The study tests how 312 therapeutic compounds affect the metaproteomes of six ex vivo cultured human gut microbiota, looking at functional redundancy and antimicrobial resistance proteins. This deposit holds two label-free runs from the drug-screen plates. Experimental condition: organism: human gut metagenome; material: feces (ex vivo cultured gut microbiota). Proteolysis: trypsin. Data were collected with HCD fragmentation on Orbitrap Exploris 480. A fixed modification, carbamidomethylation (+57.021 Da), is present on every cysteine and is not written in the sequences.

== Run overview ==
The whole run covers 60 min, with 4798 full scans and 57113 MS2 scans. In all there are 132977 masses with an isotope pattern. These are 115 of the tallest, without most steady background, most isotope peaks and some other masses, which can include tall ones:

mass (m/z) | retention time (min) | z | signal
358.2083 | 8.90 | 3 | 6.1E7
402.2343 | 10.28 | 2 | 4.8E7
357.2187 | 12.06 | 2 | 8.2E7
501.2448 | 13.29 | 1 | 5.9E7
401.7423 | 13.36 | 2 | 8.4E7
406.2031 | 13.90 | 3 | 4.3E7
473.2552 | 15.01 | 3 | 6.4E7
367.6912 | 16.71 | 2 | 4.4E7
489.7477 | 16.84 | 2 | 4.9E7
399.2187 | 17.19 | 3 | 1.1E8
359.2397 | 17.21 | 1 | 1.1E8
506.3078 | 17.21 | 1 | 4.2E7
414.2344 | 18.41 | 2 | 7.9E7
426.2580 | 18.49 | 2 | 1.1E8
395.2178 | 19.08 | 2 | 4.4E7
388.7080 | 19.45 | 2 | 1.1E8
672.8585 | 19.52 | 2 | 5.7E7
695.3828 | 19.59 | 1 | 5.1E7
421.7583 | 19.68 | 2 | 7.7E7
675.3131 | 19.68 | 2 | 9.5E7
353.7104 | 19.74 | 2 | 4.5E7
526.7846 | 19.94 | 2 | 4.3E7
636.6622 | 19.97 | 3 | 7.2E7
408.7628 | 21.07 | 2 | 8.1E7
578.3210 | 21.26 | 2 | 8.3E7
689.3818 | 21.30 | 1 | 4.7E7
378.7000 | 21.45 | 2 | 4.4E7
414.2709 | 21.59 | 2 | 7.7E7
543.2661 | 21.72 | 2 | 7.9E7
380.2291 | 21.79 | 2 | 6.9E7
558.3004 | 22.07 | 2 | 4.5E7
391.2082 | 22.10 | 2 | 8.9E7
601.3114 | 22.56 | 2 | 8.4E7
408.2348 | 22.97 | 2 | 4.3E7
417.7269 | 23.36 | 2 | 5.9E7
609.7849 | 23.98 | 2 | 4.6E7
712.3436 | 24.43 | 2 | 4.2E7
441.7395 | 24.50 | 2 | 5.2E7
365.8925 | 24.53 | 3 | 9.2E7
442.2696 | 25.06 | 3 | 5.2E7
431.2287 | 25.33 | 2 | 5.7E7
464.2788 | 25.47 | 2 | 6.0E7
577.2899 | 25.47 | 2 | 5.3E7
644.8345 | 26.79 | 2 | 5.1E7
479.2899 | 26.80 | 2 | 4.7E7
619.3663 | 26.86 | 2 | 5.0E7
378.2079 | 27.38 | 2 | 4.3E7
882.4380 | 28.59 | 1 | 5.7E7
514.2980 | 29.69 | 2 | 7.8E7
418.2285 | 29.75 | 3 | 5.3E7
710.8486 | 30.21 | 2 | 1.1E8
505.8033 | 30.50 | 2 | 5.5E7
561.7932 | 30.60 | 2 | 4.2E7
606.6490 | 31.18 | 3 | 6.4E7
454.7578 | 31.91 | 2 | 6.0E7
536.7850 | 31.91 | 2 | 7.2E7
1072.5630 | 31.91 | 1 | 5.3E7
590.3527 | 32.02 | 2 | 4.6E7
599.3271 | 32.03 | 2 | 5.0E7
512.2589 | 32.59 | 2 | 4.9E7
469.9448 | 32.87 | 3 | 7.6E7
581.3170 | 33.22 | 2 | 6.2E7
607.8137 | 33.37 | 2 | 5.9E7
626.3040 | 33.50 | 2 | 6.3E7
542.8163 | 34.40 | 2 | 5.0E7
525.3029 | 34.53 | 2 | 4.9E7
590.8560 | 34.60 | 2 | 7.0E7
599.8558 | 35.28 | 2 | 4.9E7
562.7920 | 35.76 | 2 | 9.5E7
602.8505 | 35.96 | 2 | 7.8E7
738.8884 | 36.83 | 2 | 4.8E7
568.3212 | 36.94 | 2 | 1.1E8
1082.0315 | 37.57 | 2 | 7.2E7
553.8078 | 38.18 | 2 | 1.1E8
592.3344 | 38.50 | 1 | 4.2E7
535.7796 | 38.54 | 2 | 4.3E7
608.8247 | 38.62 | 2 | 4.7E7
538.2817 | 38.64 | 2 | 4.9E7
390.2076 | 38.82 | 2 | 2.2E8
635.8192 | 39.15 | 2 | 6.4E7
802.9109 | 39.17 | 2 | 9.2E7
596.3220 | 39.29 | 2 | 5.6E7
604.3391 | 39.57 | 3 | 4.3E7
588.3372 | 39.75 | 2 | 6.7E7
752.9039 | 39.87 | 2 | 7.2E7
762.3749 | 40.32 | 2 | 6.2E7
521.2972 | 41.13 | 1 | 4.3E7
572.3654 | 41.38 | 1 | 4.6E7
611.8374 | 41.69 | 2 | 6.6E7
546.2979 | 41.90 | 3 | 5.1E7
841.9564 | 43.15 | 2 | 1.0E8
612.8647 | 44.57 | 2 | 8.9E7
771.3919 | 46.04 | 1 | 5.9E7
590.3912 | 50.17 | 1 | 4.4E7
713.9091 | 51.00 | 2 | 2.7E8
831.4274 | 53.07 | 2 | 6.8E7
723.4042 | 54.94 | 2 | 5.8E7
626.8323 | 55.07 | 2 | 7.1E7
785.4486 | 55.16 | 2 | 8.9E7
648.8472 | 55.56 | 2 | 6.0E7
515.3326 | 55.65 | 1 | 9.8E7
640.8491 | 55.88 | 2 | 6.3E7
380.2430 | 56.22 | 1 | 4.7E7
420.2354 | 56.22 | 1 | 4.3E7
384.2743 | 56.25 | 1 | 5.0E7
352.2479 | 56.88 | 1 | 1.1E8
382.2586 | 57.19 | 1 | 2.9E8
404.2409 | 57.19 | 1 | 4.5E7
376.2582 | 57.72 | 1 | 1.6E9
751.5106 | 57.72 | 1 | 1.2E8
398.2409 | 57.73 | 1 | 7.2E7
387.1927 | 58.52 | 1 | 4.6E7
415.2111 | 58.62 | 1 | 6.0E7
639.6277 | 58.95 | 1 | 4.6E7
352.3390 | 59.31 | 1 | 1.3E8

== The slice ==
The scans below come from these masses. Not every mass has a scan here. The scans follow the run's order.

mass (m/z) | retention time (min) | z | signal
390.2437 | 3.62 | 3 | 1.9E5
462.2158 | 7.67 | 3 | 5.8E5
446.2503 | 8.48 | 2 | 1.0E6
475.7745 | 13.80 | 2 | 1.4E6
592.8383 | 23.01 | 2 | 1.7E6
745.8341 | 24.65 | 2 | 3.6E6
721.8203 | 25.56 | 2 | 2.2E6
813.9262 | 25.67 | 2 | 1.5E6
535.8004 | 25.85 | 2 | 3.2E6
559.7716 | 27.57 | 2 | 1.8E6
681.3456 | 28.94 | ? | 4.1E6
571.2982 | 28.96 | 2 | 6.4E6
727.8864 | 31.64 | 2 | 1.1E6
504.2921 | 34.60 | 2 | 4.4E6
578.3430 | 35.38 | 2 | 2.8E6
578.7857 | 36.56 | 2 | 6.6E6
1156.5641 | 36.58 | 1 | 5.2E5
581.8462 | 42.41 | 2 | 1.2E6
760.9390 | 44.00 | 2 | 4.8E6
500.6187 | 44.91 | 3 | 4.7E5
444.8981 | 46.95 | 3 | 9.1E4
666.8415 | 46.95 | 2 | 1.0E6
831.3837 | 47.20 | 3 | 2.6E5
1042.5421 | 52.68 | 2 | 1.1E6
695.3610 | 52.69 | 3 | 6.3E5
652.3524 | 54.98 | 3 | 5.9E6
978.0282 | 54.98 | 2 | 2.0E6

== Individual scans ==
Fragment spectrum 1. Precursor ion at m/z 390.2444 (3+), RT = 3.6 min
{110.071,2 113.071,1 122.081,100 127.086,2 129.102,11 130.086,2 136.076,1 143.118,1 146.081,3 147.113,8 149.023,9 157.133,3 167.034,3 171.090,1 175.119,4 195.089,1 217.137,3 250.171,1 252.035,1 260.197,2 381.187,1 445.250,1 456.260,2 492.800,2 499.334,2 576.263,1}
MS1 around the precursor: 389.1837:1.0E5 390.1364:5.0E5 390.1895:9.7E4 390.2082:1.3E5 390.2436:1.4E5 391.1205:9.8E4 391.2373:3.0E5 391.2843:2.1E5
Labelled peaks: {"175.119": "y1+ +R", "499.334": "y4+ +PVK", "250.171": "y4++", "492.800": "y8++", "157.133": "a2+"}
Rank 1: AIKNDKPVKR, probability 0.90

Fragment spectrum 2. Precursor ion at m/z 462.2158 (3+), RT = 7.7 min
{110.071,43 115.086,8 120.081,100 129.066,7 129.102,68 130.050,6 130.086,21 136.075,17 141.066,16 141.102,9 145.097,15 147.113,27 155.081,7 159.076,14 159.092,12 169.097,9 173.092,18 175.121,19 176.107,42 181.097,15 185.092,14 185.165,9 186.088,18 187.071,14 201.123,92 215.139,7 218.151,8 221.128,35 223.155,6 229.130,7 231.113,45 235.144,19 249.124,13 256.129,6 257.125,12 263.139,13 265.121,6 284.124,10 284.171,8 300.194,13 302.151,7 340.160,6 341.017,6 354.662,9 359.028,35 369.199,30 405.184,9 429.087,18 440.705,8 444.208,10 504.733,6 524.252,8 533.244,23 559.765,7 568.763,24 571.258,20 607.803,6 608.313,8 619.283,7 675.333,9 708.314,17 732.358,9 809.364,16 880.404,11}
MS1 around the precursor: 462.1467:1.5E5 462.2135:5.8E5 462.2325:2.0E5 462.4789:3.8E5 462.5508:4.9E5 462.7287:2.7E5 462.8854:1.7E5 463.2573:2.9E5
Labelled peaks: {"175.121": "y1+ +R", "369.199": "y3+ +HG", "571.258": "y5+ +SD", "708.314": "y6+ +H", "354.662": "y6++", "809.364": "y7+ +T", "405.184": "y7++", "880.404": "y8+ +A", "440.705": "y8++", "504.733": "y10++ +GA", "533.244": "y11++ +G", "568.763": "y12++ +A", "619.283": "y13++ +T", "249.124": "b2+ +FT", "559.765": "y12-H2O++", "231.113": "b2-H2O+", "302.151": "b3-H2O+", "221.128": "a2+", "186.088": "internal-AGG", "257.125": "internal-AGGA", "110.071": "imm. H", "120.081": "imm. F"}
Rank 1: FTAGGAATHSDHGR, probability 0.99

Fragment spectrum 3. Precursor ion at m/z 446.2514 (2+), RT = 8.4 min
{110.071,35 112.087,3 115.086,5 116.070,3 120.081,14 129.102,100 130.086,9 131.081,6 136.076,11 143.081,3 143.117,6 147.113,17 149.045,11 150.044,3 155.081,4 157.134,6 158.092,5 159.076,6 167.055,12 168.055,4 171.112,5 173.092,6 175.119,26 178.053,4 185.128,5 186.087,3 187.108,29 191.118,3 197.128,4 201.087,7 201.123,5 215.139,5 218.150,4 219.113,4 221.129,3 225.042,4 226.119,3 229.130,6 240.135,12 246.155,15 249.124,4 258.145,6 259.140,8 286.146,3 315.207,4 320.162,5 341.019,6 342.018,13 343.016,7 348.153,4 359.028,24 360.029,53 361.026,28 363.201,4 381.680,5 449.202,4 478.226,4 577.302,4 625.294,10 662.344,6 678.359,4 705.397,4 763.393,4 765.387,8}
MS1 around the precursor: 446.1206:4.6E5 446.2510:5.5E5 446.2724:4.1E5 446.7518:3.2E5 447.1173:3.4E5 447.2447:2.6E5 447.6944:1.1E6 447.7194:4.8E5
Labelled peaks: {"187.108": "y2+ +PA", "315.207": "y3+ +K", "258.145": "y5++ +AE", "662.344": "y6+ +F", "763.393": "y7+ +T", "577.302": "b5+", "705.397": "b6+ +K", "120.081": "imm. F"}
Rank 1: KTFAEKPA, probability 0.60

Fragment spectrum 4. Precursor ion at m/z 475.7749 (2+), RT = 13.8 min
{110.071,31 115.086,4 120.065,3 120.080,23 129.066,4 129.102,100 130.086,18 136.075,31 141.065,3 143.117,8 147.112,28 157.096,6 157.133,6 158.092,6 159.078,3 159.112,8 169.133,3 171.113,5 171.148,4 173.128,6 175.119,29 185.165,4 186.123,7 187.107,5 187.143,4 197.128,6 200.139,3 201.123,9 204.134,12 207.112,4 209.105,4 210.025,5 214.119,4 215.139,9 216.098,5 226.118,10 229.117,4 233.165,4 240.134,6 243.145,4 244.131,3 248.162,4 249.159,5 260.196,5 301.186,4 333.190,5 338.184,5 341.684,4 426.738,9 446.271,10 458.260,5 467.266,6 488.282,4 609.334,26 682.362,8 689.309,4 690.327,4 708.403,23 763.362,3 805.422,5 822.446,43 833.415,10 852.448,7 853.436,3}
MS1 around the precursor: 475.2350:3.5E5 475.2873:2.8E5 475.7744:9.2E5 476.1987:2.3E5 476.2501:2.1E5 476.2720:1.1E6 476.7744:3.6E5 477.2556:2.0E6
Labelled peaks: {"175.119": "y1+ +R", "333.190": "y3+ +SA", "446.271": "y4+ +L", "609.334": "y5+ +Y", "708.403": "y6+ +V", "822.446": "y7+ +N", "243.145": "b2+ +KN", "158.092": "y1-NH3+", "805.422": "y7-NH3+", "226.118": "b2-NH3+", "136.075": "imm. Y"}
Rank 1: KNVYLSAR, probability 0.99

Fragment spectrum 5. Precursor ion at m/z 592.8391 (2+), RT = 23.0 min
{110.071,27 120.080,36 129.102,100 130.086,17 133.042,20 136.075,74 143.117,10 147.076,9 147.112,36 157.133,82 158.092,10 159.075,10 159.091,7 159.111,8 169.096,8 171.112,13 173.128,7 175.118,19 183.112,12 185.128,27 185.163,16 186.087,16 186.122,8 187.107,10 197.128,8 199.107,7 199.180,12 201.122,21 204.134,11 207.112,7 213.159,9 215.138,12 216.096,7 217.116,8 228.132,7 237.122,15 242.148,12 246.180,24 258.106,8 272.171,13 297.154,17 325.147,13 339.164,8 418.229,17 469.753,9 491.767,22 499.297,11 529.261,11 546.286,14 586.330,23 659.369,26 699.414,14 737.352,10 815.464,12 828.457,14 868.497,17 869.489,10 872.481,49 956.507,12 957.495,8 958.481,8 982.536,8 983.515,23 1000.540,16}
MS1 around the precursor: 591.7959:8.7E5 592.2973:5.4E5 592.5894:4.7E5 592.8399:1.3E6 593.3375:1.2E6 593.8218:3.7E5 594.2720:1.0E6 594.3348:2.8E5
Labelled peaks: {"147.112": "y1+ +K", "246.180": "y2+ +V", "418.229": "y4+ +GD", "546.286": "y5+ +Q", "659.369": "y6+ +L", "815.464": "y8+ +GV", "872.481": "y9+ +G", "1000.540": "y10+ +Q", "185.128": "b2+ +AI", "129.102": "y1-H2O+", "130.086": "y1-NH3+", "529.261": "y5-NH3+", "982.536": "y10-H2O+", "983.515": "y10-NH3+", "491.767": "y10-H2O++", "157.133": "a2+"}
Rank 1: AIQGGVLQGDVK, probability 0.99

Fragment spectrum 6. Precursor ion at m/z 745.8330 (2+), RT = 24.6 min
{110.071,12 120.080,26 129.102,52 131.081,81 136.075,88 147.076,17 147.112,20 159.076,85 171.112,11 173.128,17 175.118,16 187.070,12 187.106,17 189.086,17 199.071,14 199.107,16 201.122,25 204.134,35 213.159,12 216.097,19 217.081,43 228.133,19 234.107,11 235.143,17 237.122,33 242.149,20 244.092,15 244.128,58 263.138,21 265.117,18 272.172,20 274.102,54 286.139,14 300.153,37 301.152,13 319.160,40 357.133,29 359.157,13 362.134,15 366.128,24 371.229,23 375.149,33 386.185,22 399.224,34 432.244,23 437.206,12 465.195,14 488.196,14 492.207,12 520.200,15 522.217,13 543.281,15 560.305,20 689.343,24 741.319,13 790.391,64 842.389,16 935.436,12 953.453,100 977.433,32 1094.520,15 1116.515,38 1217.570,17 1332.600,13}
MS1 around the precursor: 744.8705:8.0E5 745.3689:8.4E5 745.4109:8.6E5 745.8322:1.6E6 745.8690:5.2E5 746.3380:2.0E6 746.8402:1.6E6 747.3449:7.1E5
Labelled peaks: {"147.112": "y1+ +K", "204.134": "y2+ +G", "319.160": "y3+ +D", "432.244": "y4+ +I", "560.305": "y5+ +Q", "689.343": "y6+ +E", "790.391": "y7+ +T", "953.453": "y8+ +Y", "1116.515": "y9+ +Y", "1217.570": "y10+ +T", "1332.600": "y11+ +D", "159.076": "b2+ +SA", "274.102": "b3+ +D", "375.149": "b4+ +T", "129.102": "y1-H2O+", "187.106": "y2-NH3+", "301.152": "y3-H2O+", "543.281": "y5-NH3+", "935.436": "y8-H2O+", "520.200": "b5-H2O+", "131.081": "a2+", "187.070": "internal-AD", "189.086": "internal-DT-CO", "199.071": "internal-DT-H2O", "217.081": "internal-DT", "237.122": "internal-TY-CO", "242.149": "internal-QI", "265.117": "internal-TY", "286.139": "internal-IDG", "359.157": "internal-TEQ", "522.217": "internal-YTEQ", "136.075": "imm. Y"}
Rank 1: SADTYYTEQIDGK, probability 0.99

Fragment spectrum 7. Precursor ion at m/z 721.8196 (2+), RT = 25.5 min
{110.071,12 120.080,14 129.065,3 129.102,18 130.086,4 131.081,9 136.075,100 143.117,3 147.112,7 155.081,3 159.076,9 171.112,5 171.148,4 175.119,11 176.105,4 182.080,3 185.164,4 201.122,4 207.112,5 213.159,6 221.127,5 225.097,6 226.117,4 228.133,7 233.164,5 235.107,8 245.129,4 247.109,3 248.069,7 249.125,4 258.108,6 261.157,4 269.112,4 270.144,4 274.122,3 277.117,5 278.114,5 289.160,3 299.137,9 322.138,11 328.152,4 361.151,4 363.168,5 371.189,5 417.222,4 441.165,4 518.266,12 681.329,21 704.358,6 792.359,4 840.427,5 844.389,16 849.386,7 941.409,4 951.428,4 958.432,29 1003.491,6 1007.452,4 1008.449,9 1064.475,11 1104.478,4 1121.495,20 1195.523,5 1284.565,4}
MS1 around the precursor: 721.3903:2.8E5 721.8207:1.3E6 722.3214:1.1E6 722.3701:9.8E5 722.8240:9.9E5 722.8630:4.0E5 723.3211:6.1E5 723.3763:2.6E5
Labelled peaks: {"175.119": "y1+ +R", "289.160": "y2+ +N", "417.222": "y3+ +Q", "518.266": "y4+ +T", "681.329": "y5+ +Y", "844.389": "y6+ +Y", "958.432": "y7+ +N", "1121.495": "y8+ +Y", "1284.565": "y9+ +Y", "159.076": "b2+ +SA", "322.138": "b3+ +Y", "941.409": "y7-NH3+", "1104.478": "y8-NH3+", "131.081": "a2+", "207.112": "internal-AY-CO", "235.107": "internal-AY", "278.114": "internal-YN", "136.075": "imm. Y"}
Rank 1: SAYYNYYTQNR, probability 0.99

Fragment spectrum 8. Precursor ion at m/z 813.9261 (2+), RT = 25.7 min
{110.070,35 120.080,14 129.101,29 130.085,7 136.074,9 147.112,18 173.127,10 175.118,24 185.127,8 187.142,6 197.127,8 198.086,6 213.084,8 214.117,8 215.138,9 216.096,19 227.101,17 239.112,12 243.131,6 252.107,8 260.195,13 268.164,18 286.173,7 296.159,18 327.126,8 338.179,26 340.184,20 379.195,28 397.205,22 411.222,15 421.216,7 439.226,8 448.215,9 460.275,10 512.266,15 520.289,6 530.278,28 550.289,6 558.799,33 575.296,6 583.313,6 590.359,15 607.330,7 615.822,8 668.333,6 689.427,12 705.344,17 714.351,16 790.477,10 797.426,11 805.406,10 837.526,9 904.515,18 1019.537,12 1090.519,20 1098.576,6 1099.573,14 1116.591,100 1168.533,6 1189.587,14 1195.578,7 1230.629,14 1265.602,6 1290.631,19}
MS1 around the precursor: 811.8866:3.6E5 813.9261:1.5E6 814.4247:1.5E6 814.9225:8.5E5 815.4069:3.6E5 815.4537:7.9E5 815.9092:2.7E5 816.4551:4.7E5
Labelled peaks: {"175.118": "y1+ +R", "590.359": "y5+", "689.427": "y6+ +V", "790.477": "y7+ +T", "904.515": "y8+ +N", "1019.537": "y9+ +D", "1116.591": "y10+ +P", "558.799": "y10++", "1230.629": "y11+ +N", "615.822": "y11++", "296.159": "b3+ +[-17.0265]-QAI", "397.205": "b4+ +T", "1098.576": "y10-H2O+", "1099.573": "y10-NH3+", "550.289": "y10-NH3++", "379.195": "b4-H2O+", "268.164": "a3+", "805.406": "parent-NH3++", "286.173": "internal-AIT", "327.126": "internal-NPD"}
Rank 1: [-17.0265]-QAITNPDNTVSSIKR, probability 0.99
Probably co-isolated: TVHTVTDEAVDAELK (2+), giving y1+ 147.112, y2+ 260.195, b3+ 338.179, b4+ 439.226, y4+ 460.275, y5+ 575.296, y10+ 1090.519, b11+ 1168.533, y11+ 1189.587, y12+ 1290.631

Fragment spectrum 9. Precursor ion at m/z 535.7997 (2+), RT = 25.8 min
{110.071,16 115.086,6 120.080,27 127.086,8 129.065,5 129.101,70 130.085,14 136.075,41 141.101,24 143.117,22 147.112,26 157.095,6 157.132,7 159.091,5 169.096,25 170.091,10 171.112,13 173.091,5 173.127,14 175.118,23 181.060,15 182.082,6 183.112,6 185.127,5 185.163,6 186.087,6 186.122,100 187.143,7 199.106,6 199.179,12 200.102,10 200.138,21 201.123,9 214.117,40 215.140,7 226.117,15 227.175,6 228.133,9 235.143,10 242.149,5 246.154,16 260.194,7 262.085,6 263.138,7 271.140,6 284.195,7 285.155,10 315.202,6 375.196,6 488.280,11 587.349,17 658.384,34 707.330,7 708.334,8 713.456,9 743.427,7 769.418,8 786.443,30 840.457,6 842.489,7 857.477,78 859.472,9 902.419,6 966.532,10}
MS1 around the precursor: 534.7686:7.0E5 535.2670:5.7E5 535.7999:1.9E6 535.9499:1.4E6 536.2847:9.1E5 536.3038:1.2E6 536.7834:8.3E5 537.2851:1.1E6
Labelled peaks: {"175.118": "y1+ +R", "246.154": "y2+ +A", "375.196": "y3+ +E", "488.280": "y4+ +I", "587.349": "y5+ +V", "658.384": "y6+ +A", "786.443": "y7+ +Q", "857.477": "y8+ +A", "214.117": "b2+ +NV", "285.155": "b3+ +A", "769.418": "y7-NH3+", "840.457": "y8-NH3+", "186.122": "a2+", "271.140": "internal-AQA", "284.195": "internal-AVI"}
Rank 1: NVAQAVIEAR, probability 0.99

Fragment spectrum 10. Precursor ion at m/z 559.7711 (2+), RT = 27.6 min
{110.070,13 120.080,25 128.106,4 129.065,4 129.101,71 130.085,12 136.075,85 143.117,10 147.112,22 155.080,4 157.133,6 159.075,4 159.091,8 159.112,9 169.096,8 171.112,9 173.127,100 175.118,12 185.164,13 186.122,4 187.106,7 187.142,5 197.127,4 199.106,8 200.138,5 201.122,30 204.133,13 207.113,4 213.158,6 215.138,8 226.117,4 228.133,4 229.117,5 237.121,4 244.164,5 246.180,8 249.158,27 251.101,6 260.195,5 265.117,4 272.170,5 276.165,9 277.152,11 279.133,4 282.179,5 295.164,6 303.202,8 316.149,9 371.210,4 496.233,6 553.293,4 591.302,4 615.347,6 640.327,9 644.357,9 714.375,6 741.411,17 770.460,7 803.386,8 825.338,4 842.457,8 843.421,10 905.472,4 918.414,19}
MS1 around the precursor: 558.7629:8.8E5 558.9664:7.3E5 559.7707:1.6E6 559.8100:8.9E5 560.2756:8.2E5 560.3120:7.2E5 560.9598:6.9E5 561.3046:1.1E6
Labelled peaks: {"147.112": "y1+ +K", "204.133": "y2+ +G", "303.202": "y3+ +V", "553.293": "y5+ +SY", "277.152": "y5++", "640.327": "y6+ +S", "803.386": "y7+ +Y", "918.414": "y8+ +D", "201.122": "b2+ +SL", "316.149": "b3+ +D", "129.101": "y1-H2O+", "130.085": "y1-NH3+", "186.122": "y2-H2O+", "187.106": "y2-NH3+", "173.127": "a2+", "229.117": "internal-LD", "251.101": "internal-YS", "136.075": "imm. Y"}
Rank 1: SLDYSSYVGK, probability 0.99

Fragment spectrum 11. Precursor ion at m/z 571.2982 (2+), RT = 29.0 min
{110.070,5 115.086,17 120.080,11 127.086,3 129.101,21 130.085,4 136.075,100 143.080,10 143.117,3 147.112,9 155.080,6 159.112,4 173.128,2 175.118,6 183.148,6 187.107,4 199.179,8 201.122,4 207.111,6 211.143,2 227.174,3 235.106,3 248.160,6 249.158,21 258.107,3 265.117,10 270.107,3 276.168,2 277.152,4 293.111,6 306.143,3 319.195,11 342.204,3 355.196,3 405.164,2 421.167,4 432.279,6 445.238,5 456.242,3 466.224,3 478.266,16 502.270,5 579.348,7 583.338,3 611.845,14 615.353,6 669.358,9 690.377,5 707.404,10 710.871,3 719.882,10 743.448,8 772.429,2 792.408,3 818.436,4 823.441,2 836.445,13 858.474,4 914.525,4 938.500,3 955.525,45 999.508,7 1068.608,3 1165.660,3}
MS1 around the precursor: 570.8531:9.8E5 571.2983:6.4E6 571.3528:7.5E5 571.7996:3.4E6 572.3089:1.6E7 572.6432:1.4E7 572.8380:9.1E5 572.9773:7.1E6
Labelled peaks: {"147.112": "y1+ +K", "248.160": "y2+ +T", "319.195": "y3+ +A", "432.279": "y4+ +I", "579.348": "y5+ +F", "707.404": "y6+ +Q", "836.445": "y7+ +E", "999.508": "y8+ +Y", "143.080": "b2+ +AA", "306.143": "b3+ +Y", "129.101": "y1-H2O+", "130.085": "y1-NH3+", "690.377": "y6-NH3+", "818.436": "y7-H2O+", "115.086": "a2+", "207.111": "internal-AY-CO", "235.106": "internal-AY", "258.107": "internal-EQ", "265.117": "internal-YE-CO", "293.111": "internal-YE", "421.167": "internal-YEQ", "120.080": "imm. F", "136.075": "imm. Y"}
Rank 1: AAYEQFIATK, probability 0.99

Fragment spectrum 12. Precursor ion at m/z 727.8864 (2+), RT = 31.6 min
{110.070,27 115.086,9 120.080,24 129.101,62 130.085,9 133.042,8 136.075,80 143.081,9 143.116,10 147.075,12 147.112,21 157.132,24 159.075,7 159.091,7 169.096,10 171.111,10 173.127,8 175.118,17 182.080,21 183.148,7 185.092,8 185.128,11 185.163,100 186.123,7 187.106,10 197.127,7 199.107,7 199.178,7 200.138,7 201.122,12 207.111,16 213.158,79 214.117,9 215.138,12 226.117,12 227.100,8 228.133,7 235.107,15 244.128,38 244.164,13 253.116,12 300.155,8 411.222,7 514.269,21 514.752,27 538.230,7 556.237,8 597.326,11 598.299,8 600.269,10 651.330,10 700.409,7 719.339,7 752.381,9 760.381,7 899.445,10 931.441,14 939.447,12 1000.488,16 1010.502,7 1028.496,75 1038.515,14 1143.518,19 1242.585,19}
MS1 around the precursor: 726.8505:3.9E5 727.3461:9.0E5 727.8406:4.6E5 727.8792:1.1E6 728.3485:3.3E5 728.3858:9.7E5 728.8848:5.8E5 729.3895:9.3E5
Labelled peaks: {"147.112": "y1+ +K", "411.222": "y3+ +TY", "597.326": "y5+ +SV", "760.381": "y6+ +Y", "931.441": "y8+ +GN", "1028.496": "y9+ +P", "514.752": "y9++", "1143.518": "y10+ +D", "1242.585": "y11+ +V", "213.158": "b2+ +IV", "129.101": "y1-H2O+", "130.085": "y1-NH3+", "185.163": "a2+", "169.096": "internal-SV-H2O", "173.127": "internal-VT-CO", "187.106": "internal-SV", "201.122": "internal-VT", "136.075": "imm. Y"}
Rank 1: IVVDPGNYSVTYK, probability 0.90

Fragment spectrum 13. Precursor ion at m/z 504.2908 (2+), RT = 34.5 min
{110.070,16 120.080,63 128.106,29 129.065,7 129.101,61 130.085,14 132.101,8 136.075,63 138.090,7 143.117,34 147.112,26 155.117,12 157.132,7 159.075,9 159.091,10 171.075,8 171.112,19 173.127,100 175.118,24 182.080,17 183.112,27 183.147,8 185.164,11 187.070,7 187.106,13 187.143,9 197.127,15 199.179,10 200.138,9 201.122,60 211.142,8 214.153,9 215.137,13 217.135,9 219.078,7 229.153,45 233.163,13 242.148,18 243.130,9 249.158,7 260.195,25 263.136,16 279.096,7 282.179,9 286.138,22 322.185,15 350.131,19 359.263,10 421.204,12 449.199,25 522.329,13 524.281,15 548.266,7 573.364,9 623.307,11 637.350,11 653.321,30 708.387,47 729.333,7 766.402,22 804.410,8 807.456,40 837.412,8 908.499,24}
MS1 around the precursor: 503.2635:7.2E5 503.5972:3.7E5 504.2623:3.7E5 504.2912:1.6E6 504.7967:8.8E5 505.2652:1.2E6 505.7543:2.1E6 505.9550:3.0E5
Labelled peaks: {"147.112": "y1+ +K", "260.195": "y2+ +L", "359.263": "y3+ +V", "522.329": "y4+ +Y", "637.350": "y5+ +D", "708.387": "y6+ +A", "807.456": "y7+ +V", "908.499": "y8+ +T", "201.122": "b2+ +VT", "129.101": "y1-H2O+", "130.085": "y1-NH3+", "183.112": "b2-H2O+", "282.179": "b3-H2O+", "173.127": "a2+", "286.138": "internal-VAD", "350.131": "internal-ADY", "449.199": "internal-VADY", "136.075": "imm. Y"}
Rank 1: VTVADYVLK, probability 0.99

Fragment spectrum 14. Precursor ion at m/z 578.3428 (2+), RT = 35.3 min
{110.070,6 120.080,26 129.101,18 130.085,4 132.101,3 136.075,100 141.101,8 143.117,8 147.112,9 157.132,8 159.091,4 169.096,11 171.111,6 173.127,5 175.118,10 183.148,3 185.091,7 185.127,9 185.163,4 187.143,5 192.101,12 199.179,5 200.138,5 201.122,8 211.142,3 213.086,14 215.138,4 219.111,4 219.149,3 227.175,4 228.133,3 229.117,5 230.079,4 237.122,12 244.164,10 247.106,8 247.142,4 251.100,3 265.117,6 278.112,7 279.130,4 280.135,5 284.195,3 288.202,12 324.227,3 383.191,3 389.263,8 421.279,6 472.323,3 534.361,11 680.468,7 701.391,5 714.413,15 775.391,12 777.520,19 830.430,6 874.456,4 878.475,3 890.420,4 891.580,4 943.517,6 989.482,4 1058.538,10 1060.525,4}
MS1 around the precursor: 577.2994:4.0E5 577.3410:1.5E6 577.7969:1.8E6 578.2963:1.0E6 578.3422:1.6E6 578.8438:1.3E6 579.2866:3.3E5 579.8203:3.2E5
Labelled peaks: {"147.112": "y1+ +K", "244.164": "y2+ +P", "680.468": "y6+", "777.520": "y7+ +P", "389.263": "y7++", "265.117": "b2+ +YT", "129.101": "y1-H2O+", "130.085": "y1-NH3+", "247.106": "b2-H2O+", "237.122": "a2+", "324.227": "internal-PLL", "421.279": "internal-PPLL", "534.361": "internal-PPLLL", "136.075": "imm. Y"}
Rank 1: YTNPPLLLPK, probability 0.98

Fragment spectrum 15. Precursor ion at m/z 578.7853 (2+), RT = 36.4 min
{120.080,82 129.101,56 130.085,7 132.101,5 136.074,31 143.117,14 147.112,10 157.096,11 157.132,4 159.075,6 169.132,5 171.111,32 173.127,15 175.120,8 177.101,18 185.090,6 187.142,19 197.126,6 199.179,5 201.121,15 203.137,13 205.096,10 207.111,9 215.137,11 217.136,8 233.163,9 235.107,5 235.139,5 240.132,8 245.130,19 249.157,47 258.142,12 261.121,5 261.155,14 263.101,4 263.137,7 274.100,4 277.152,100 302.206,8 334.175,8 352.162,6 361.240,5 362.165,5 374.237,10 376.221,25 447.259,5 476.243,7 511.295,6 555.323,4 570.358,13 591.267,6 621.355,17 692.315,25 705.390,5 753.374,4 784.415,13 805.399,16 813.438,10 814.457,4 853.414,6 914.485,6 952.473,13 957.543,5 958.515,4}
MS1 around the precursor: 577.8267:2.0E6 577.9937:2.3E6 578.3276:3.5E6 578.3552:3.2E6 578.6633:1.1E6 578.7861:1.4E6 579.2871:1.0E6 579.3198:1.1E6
Labelled peaks: {"175.120": "y1+ +R", "476.243": "y4+ +ETA", "591.267": "y5+ +D", "692.315": "y6+ +T", "805.399": "y7+ +L", "952.473": "y8+ +F", "205.096": "b2+ +GF", "352.162": "b3+ +F", "177.101": "a2+", "120.080": "imm. F"}
Rank 1: GFFLTDETAR, probability 0.90

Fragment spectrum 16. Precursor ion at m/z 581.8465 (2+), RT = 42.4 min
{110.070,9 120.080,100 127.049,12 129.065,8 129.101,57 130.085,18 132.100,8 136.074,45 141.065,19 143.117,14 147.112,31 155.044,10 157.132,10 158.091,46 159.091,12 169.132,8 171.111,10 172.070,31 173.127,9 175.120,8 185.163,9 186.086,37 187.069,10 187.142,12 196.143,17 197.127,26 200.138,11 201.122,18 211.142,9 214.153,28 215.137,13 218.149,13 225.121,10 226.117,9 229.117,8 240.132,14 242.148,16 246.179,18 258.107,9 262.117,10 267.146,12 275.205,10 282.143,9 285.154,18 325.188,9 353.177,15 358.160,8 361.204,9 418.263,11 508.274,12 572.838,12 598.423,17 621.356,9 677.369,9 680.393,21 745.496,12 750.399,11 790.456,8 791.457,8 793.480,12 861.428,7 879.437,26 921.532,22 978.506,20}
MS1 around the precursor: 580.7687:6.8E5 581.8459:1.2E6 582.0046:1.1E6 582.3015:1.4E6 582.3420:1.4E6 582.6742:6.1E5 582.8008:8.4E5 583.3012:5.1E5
Labelled peaks: {"147.112": "y1+ +K", "218.149": "y2+ +A", "418.263": "y4+ +SL", "680.393": "y6+ +VY", "793.480": "y7+ +L", "921.532": "y9+ +GA", "242.148": "b2+ +QL", "129.101": "y1-H2O+", "130.085": "y1-NH3+", "200.138": "y2-H2O+", "201.122": "y2-NH3+", "225.121": "b2-NH3+", "282.143": "b3-NH3+", "353.177": "b4-NH3+", "214.153": "a2+", "572.838": "parent-H2O++", "136.074": "imm. Y"}
Rank 1: QLGALVYSLAK, probability 0.99

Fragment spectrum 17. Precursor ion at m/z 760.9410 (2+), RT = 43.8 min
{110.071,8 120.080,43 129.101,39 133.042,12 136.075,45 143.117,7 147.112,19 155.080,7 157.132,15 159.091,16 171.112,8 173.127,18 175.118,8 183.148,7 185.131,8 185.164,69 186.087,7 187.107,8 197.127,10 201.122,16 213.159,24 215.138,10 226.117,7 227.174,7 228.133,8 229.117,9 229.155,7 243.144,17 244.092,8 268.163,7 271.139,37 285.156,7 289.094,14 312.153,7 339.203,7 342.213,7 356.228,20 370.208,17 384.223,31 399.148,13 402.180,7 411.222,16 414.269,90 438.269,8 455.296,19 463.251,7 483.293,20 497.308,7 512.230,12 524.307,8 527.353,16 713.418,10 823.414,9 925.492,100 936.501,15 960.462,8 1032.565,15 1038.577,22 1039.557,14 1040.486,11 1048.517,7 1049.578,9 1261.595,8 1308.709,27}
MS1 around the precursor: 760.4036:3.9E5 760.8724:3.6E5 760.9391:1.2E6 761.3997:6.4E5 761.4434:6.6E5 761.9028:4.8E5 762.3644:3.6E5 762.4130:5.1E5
Labelled peaks: {"147.112": "y1+ +K", "414.269": "y4+ +PGL", "527.353": "y5+ +I", "713.418": "y7+ +AD", "925.492": "y9+ +PD", "463.251": "y9++", "1038.577": "y10+ +I", "1308.709": "y14+", "213.159": "b2+ +VI", "384.223": "b5+ +GGG", "483.293": "b6+ +V", "129.101": "y1-H2O+", "185.164": "a2+", "356.228": "a5+", "455.296": "a6+", "228.133": "internal-IGG", "268.163": "internal-IPG", "271.139": "internal-GGGV", "285.156": "internal-IGGG", "399.148": "internal-PDAD", "512.230": "internal-PDADI"}
Rank 1: VIGGGVIPDADIPGLK, probability 0.99

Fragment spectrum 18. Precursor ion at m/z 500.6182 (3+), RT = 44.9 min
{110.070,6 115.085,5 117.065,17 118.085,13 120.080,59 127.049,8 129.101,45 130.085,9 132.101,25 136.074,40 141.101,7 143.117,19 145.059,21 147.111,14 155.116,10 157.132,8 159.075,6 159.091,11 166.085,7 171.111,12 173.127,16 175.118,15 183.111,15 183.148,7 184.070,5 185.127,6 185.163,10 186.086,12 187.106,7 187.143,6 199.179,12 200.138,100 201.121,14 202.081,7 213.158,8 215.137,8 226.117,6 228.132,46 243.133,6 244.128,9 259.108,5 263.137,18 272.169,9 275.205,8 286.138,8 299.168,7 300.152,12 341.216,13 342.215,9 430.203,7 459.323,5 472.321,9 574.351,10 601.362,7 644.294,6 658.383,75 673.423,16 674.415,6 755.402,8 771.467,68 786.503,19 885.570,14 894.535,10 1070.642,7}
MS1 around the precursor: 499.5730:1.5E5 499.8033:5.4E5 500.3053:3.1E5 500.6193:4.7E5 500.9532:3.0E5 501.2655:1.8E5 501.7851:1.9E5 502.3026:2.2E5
Labelled peaks: {"147.111": "y1+ +K", "275.205": "y2+ +K", "459.323": "y4+ +AI", "574.351": "y5+ +D", "673.423": "y6+ +V", "786.503": "y7+ +L", "885.570": "y8+ +V", "1070.642": "y10+ +GQ", "145.059": "b2+ +GS", "202.081": "b3+ +G", "129.101": "y1-H2O+", "130.085": "y1-NH3+", "127.049": "b2-H2O+", "184.070": "b3-H2O+", "117.065": "a2+"}
Rank 1: GSGDLGQVLVDAIKK, probability 0.99

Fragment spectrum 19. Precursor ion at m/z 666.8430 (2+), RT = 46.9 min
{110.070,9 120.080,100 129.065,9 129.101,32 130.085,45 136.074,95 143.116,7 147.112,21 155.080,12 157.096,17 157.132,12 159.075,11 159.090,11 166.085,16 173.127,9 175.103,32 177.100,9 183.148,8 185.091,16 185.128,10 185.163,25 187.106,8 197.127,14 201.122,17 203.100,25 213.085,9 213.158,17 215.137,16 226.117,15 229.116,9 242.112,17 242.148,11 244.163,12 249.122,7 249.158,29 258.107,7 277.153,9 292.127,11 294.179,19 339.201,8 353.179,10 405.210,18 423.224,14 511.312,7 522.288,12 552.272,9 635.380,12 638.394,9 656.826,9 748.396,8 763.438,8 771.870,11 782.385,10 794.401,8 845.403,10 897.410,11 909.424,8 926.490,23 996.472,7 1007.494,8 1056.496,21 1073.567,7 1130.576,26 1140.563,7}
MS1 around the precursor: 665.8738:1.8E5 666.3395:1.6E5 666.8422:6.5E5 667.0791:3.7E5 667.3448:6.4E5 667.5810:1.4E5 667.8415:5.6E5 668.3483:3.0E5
Labelled peaks: {"147.112": "y1+ +K", "294.179": "y2+ +F", "423.224": "y3+ +E", "522.288": "y4+ +V", "635.380": "y5+ +L", "763.438": "y6+ +Q", "926.490": "y7+ +Y", "1073.567": "y8+ +F", "1130.576": "y9+ +G", "203.100": "b2+ +TT", "129.101": "y1-H2O+", "130.085": "y1-NH3+", "277.153": "y2-NH3+", "405.210": "y3-H2O+", "185.091": "b2-H2O+", "242.112": "b3-H2O+", "175.103": "a2+", "159.075": "internal-TG", "185.163": "internal-LV-CO", "201.122": "internal-VE-CO", "213.158": "internal-LV", "229.116": "internal-VE", "242.148": "internal-QL", "292.127": "internal-YQ", "120.080": "imm. F", "136.074": "imm. Y"}
Rank 1: TTGFYQLVEFK, probability 0.99

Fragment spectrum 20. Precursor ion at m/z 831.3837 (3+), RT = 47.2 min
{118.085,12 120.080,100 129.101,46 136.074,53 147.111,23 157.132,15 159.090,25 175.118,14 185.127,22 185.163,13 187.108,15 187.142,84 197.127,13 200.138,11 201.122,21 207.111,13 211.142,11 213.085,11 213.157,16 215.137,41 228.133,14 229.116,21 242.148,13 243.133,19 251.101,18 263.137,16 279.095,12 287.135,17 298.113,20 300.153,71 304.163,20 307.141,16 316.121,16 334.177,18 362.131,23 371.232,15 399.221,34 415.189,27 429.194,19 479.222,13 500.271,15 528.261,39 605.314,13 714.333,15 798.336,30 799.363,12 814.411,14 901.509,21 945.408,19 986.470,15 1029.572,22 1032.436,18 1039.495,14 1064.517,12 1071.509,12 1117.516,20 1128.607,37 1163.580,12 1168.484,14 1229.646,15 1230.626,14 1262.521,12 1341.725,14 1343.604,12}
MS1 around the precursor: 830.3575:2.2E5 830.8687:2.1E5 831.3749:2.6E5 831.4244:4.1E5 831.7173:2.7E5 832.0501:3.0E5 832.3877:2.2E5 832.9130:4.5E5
Labelled peaks: {"147.111": "y1+ +K", "307.141": "y2+ +C", "479.222": "y4+ +TA", "798.336": "y7+ +GFD", "945.408": "y8+ +F", "1032.436": "y9+ +S", "1262.521": "y11+ +ET", "215.137": "b2+ +TI", "986.470": "b9+", "1117.516": "b10+ +M", "129.101": "y1-H2O+", "197.127": "b2-H2O+", "187.142": "a2+", "120.080": "imm. F"}
Rank 1: TIDGDLKNEMIETSFGFDTACK, probability 0.90

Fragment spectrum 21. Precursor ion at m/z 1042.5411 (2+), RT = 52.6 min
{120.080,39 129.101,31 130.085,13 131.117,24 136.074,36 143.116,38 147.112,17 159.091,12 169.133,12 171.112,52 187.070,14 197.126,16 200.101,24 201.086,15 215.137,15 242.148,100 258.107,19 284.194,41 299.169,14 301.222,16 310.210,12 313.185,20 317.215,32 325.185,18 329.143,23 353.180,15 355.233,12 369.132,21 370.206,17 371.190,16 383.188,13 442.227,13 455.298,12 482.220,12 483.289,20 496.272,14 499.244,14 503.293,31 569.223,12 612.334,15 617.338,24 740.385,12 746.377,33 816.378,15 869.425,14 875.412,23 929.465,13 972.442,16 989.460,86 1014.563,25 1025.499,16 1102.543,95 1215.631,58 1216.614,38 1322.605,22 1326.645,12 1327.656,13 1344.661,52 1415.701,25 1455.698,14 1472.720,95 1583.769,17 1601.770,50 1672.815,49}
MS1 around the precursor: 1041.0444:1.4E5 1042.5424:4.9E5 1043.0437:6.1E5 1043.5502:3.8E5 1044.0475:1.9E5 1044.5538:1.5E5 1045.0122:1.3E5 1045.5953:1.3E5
Labelled peaks: {"147.112": "y1+ +K", "317.215": "y3+ +GL", "503.293": "y4+ +W", "617.338": "y5+ +N", "746.377": "y6+ +E", "875.412": "y7+ +E", "989.460": "y8+ +N", "1102.543": "y9+ +I", "1215.631": "y10+ +I", "1344.661": "y11+ +E", "1415.701": "y12+ +A", "1472.720": "y13+ +G", "1601.770": "y14+ +E", "1672.815": "y15+ +A", "171.112": "b2+ +GI", "284.194": "b3+ +L", "483.289": "b5+ +QA", "612.334": "b6+ +E", "740.385": "b8+ +GA", "869.425": "b9+ +E", "129.101": "y1-H2O+", "130.085": "y1-NH3+", "972.442": "y8-NH3+", "1326.645": "y11-H2O+", "1327.656": "y11-NH3+", "1455.698": "y13-NH3+", "1583.769": "y14-H2O+", "143.116": "a2+", "187.070": "internal-EG", "200.101": "internal-QA", "201.086": "internal-AE", "242.148": "internal-LQ", "258.107": "internal-AEG", "313.185": "internal-LQA", "329.143": "internal-QAE", "355.233": "internal-ILQ", "371.190": "internal-GAEI", "442.227": "internal-LQAE", "159.091": "imm. W"}
Rank 1: GILQAEGAEIINEENWGLK, probability 0.99

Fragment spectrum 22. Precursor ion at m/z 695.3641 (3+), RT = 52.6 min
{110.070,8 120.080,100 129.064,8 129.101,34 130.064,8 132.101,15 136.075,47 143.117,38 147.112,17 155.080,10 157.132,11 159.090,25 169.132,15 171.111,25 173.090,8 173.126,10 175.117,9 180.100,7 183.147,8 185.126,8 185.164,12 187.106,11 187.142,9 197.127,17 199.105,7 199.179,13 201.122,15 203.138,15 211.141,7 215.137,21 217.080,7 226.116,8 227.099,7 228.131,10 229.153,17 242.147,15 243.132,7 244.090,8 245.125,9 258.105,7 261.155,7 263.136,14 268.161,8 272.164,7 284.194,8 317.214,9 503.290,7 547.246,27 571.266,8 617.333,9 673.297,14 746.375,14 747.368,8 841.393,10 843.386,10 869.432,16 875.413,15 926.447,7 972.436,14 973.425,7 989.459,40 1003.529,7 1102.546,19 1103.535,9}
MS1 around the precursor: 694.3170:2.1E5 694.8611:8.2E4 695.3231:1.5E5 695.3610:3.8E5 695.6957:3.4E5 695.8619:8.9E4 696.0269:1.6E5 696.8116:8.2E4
The same neutral mass as scan 21, in a different charge state and at about the same time. Recurring here: scan 21's y1+, y3+, y4+, y5+, y6+, y7+, y8+ and y9+.
Labelled peaks: {"147.112": "y1+ +K", "317.214": "y3+ +GL", "503.290": "y4+ +W", "617.333": "y5+ +N", "746.375": "y6+ +E", "875.413": "y7+ +E", "989.459": "y8+ +N", "1102.546": "y9+ +I", "171.111": "b2+ +GI", "284.194": "b3+ +L", "869.432": "b9+", "129.101": "y1-H2O+", "972.436": "y8-NH3+", "143.117": "a2+", "258.105": "internal-AEG", "159.090": "imm. W"}
Rank 1: GILQAEGAEIINEENWGLK, probability 0.99

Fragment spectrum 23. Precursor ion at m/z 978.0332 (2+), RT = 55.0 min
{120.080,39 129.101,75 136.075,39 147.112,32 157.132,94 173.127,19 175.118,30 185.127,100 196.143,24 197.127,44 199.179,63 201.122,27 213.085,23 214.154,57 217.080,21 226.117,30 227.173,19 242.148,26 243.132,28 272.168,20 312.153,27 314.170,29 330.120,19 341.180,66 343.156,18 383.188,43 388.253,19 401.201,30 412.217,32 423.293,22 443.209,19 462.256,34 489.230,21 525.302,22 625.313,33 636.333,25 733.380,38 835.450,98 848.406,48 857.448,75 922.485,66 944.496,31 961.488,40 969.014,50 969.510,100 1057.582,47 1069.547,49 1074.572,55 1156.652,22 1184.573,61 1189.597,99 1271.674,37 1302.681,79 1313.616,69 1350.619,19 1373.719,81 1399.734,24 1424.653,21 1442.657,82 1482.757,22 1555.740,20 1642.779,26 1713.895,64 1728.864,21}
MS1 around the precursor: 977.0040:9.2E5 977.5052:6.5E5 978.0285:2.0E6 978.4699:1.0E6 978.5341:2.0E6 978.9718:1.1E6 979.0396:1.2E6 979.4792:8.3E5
Labelled peaks: {"175.118": "y1+ +R", "733.380": "y7+", "848.406": "y8+ +D", "961.488": "y9+ +I", "1074.572": "y10+ +L", "1189.597": "y11+ +D", "1302.681": "y12+ +I", "1373.719": "y13+ +A", "1713.895": "y16+ +PDK", "857.448": "y16++", "242.148": "b2+ +QL", "636.333": "b6-NH3+", "214.154": "a2+", "969.014": "parent-H2O++", "969.510": "parent-NH3++", "341.180": "internal-PDK", "412.217": "internal-PDKA", "525.302": "internal-PDKAI"}
Rank 1: QLPDKAIDLIDEAASSIR, probability 0.90
Probably co-isolated: LINDVQDVLDEQLAGLAK (2+), giving y1+ 147.112, b2+ 227.173, y4+ 388.253, y9+ 944.496, y10+ 1057.582, y11+ 1156.652, y12+ 1271.674, y13+ 1399.734

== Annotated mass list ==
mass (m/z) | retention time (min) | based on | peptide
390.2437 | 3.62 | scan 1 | AIKNDKPVKR
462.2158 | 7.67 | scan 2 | FTAGGAATHSDHGR
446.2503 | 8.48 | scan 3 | KTFAEKPA (uncertain)
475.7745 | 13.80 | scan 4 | KNVYLSAR
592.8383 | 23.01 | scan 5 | AIQGGVLQGDVK
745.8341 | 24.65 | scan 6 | SADTYYTEQIDGK
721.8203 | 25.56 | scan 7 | SAYYNYYTQNR
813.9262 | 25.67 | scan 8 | [-17.0265]-QAITNPDNTVSSIKR
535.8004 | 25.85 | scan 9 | NVAQAVIEAR
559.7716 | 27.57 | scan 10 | SLDYSSYVGK
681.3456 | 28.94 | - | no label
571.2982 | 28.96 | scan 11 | AAYEQFIATK
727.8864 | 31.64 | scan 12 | IVVDPGNYSVTYK
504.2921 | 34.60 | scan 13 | VTVADYVLK
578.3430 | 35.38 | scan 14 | YTNPPLLLPK
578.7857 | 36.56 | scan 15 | GFFLTDETAR
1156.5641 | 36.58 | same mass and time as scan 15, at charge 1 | GFFLTDETAR
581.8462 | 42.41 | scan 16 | QLGALVYSLAK
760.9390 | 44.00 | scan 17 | VIGGGVIPDADIPGLK
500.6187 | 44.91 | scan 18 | GSGDLGQVLVDAIKK
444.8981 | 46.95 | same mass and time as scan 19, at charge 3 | TTGFYQLVEFK
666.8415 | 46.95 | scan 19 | TTGFYQLVEFK
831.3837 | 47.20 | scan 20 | TIDGDLKNEMIETSFGFDTACK
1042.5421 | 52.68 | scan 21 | GILQAEGAEIINEENWGLK
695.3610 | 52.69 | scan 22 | GILQAEGAEIINEENWGLK
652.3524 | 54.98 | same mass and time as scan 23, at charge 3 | QLPDKAIDLIDEAASSIR
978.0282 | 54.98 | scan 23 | QLPDKAIDLIDEAASSIR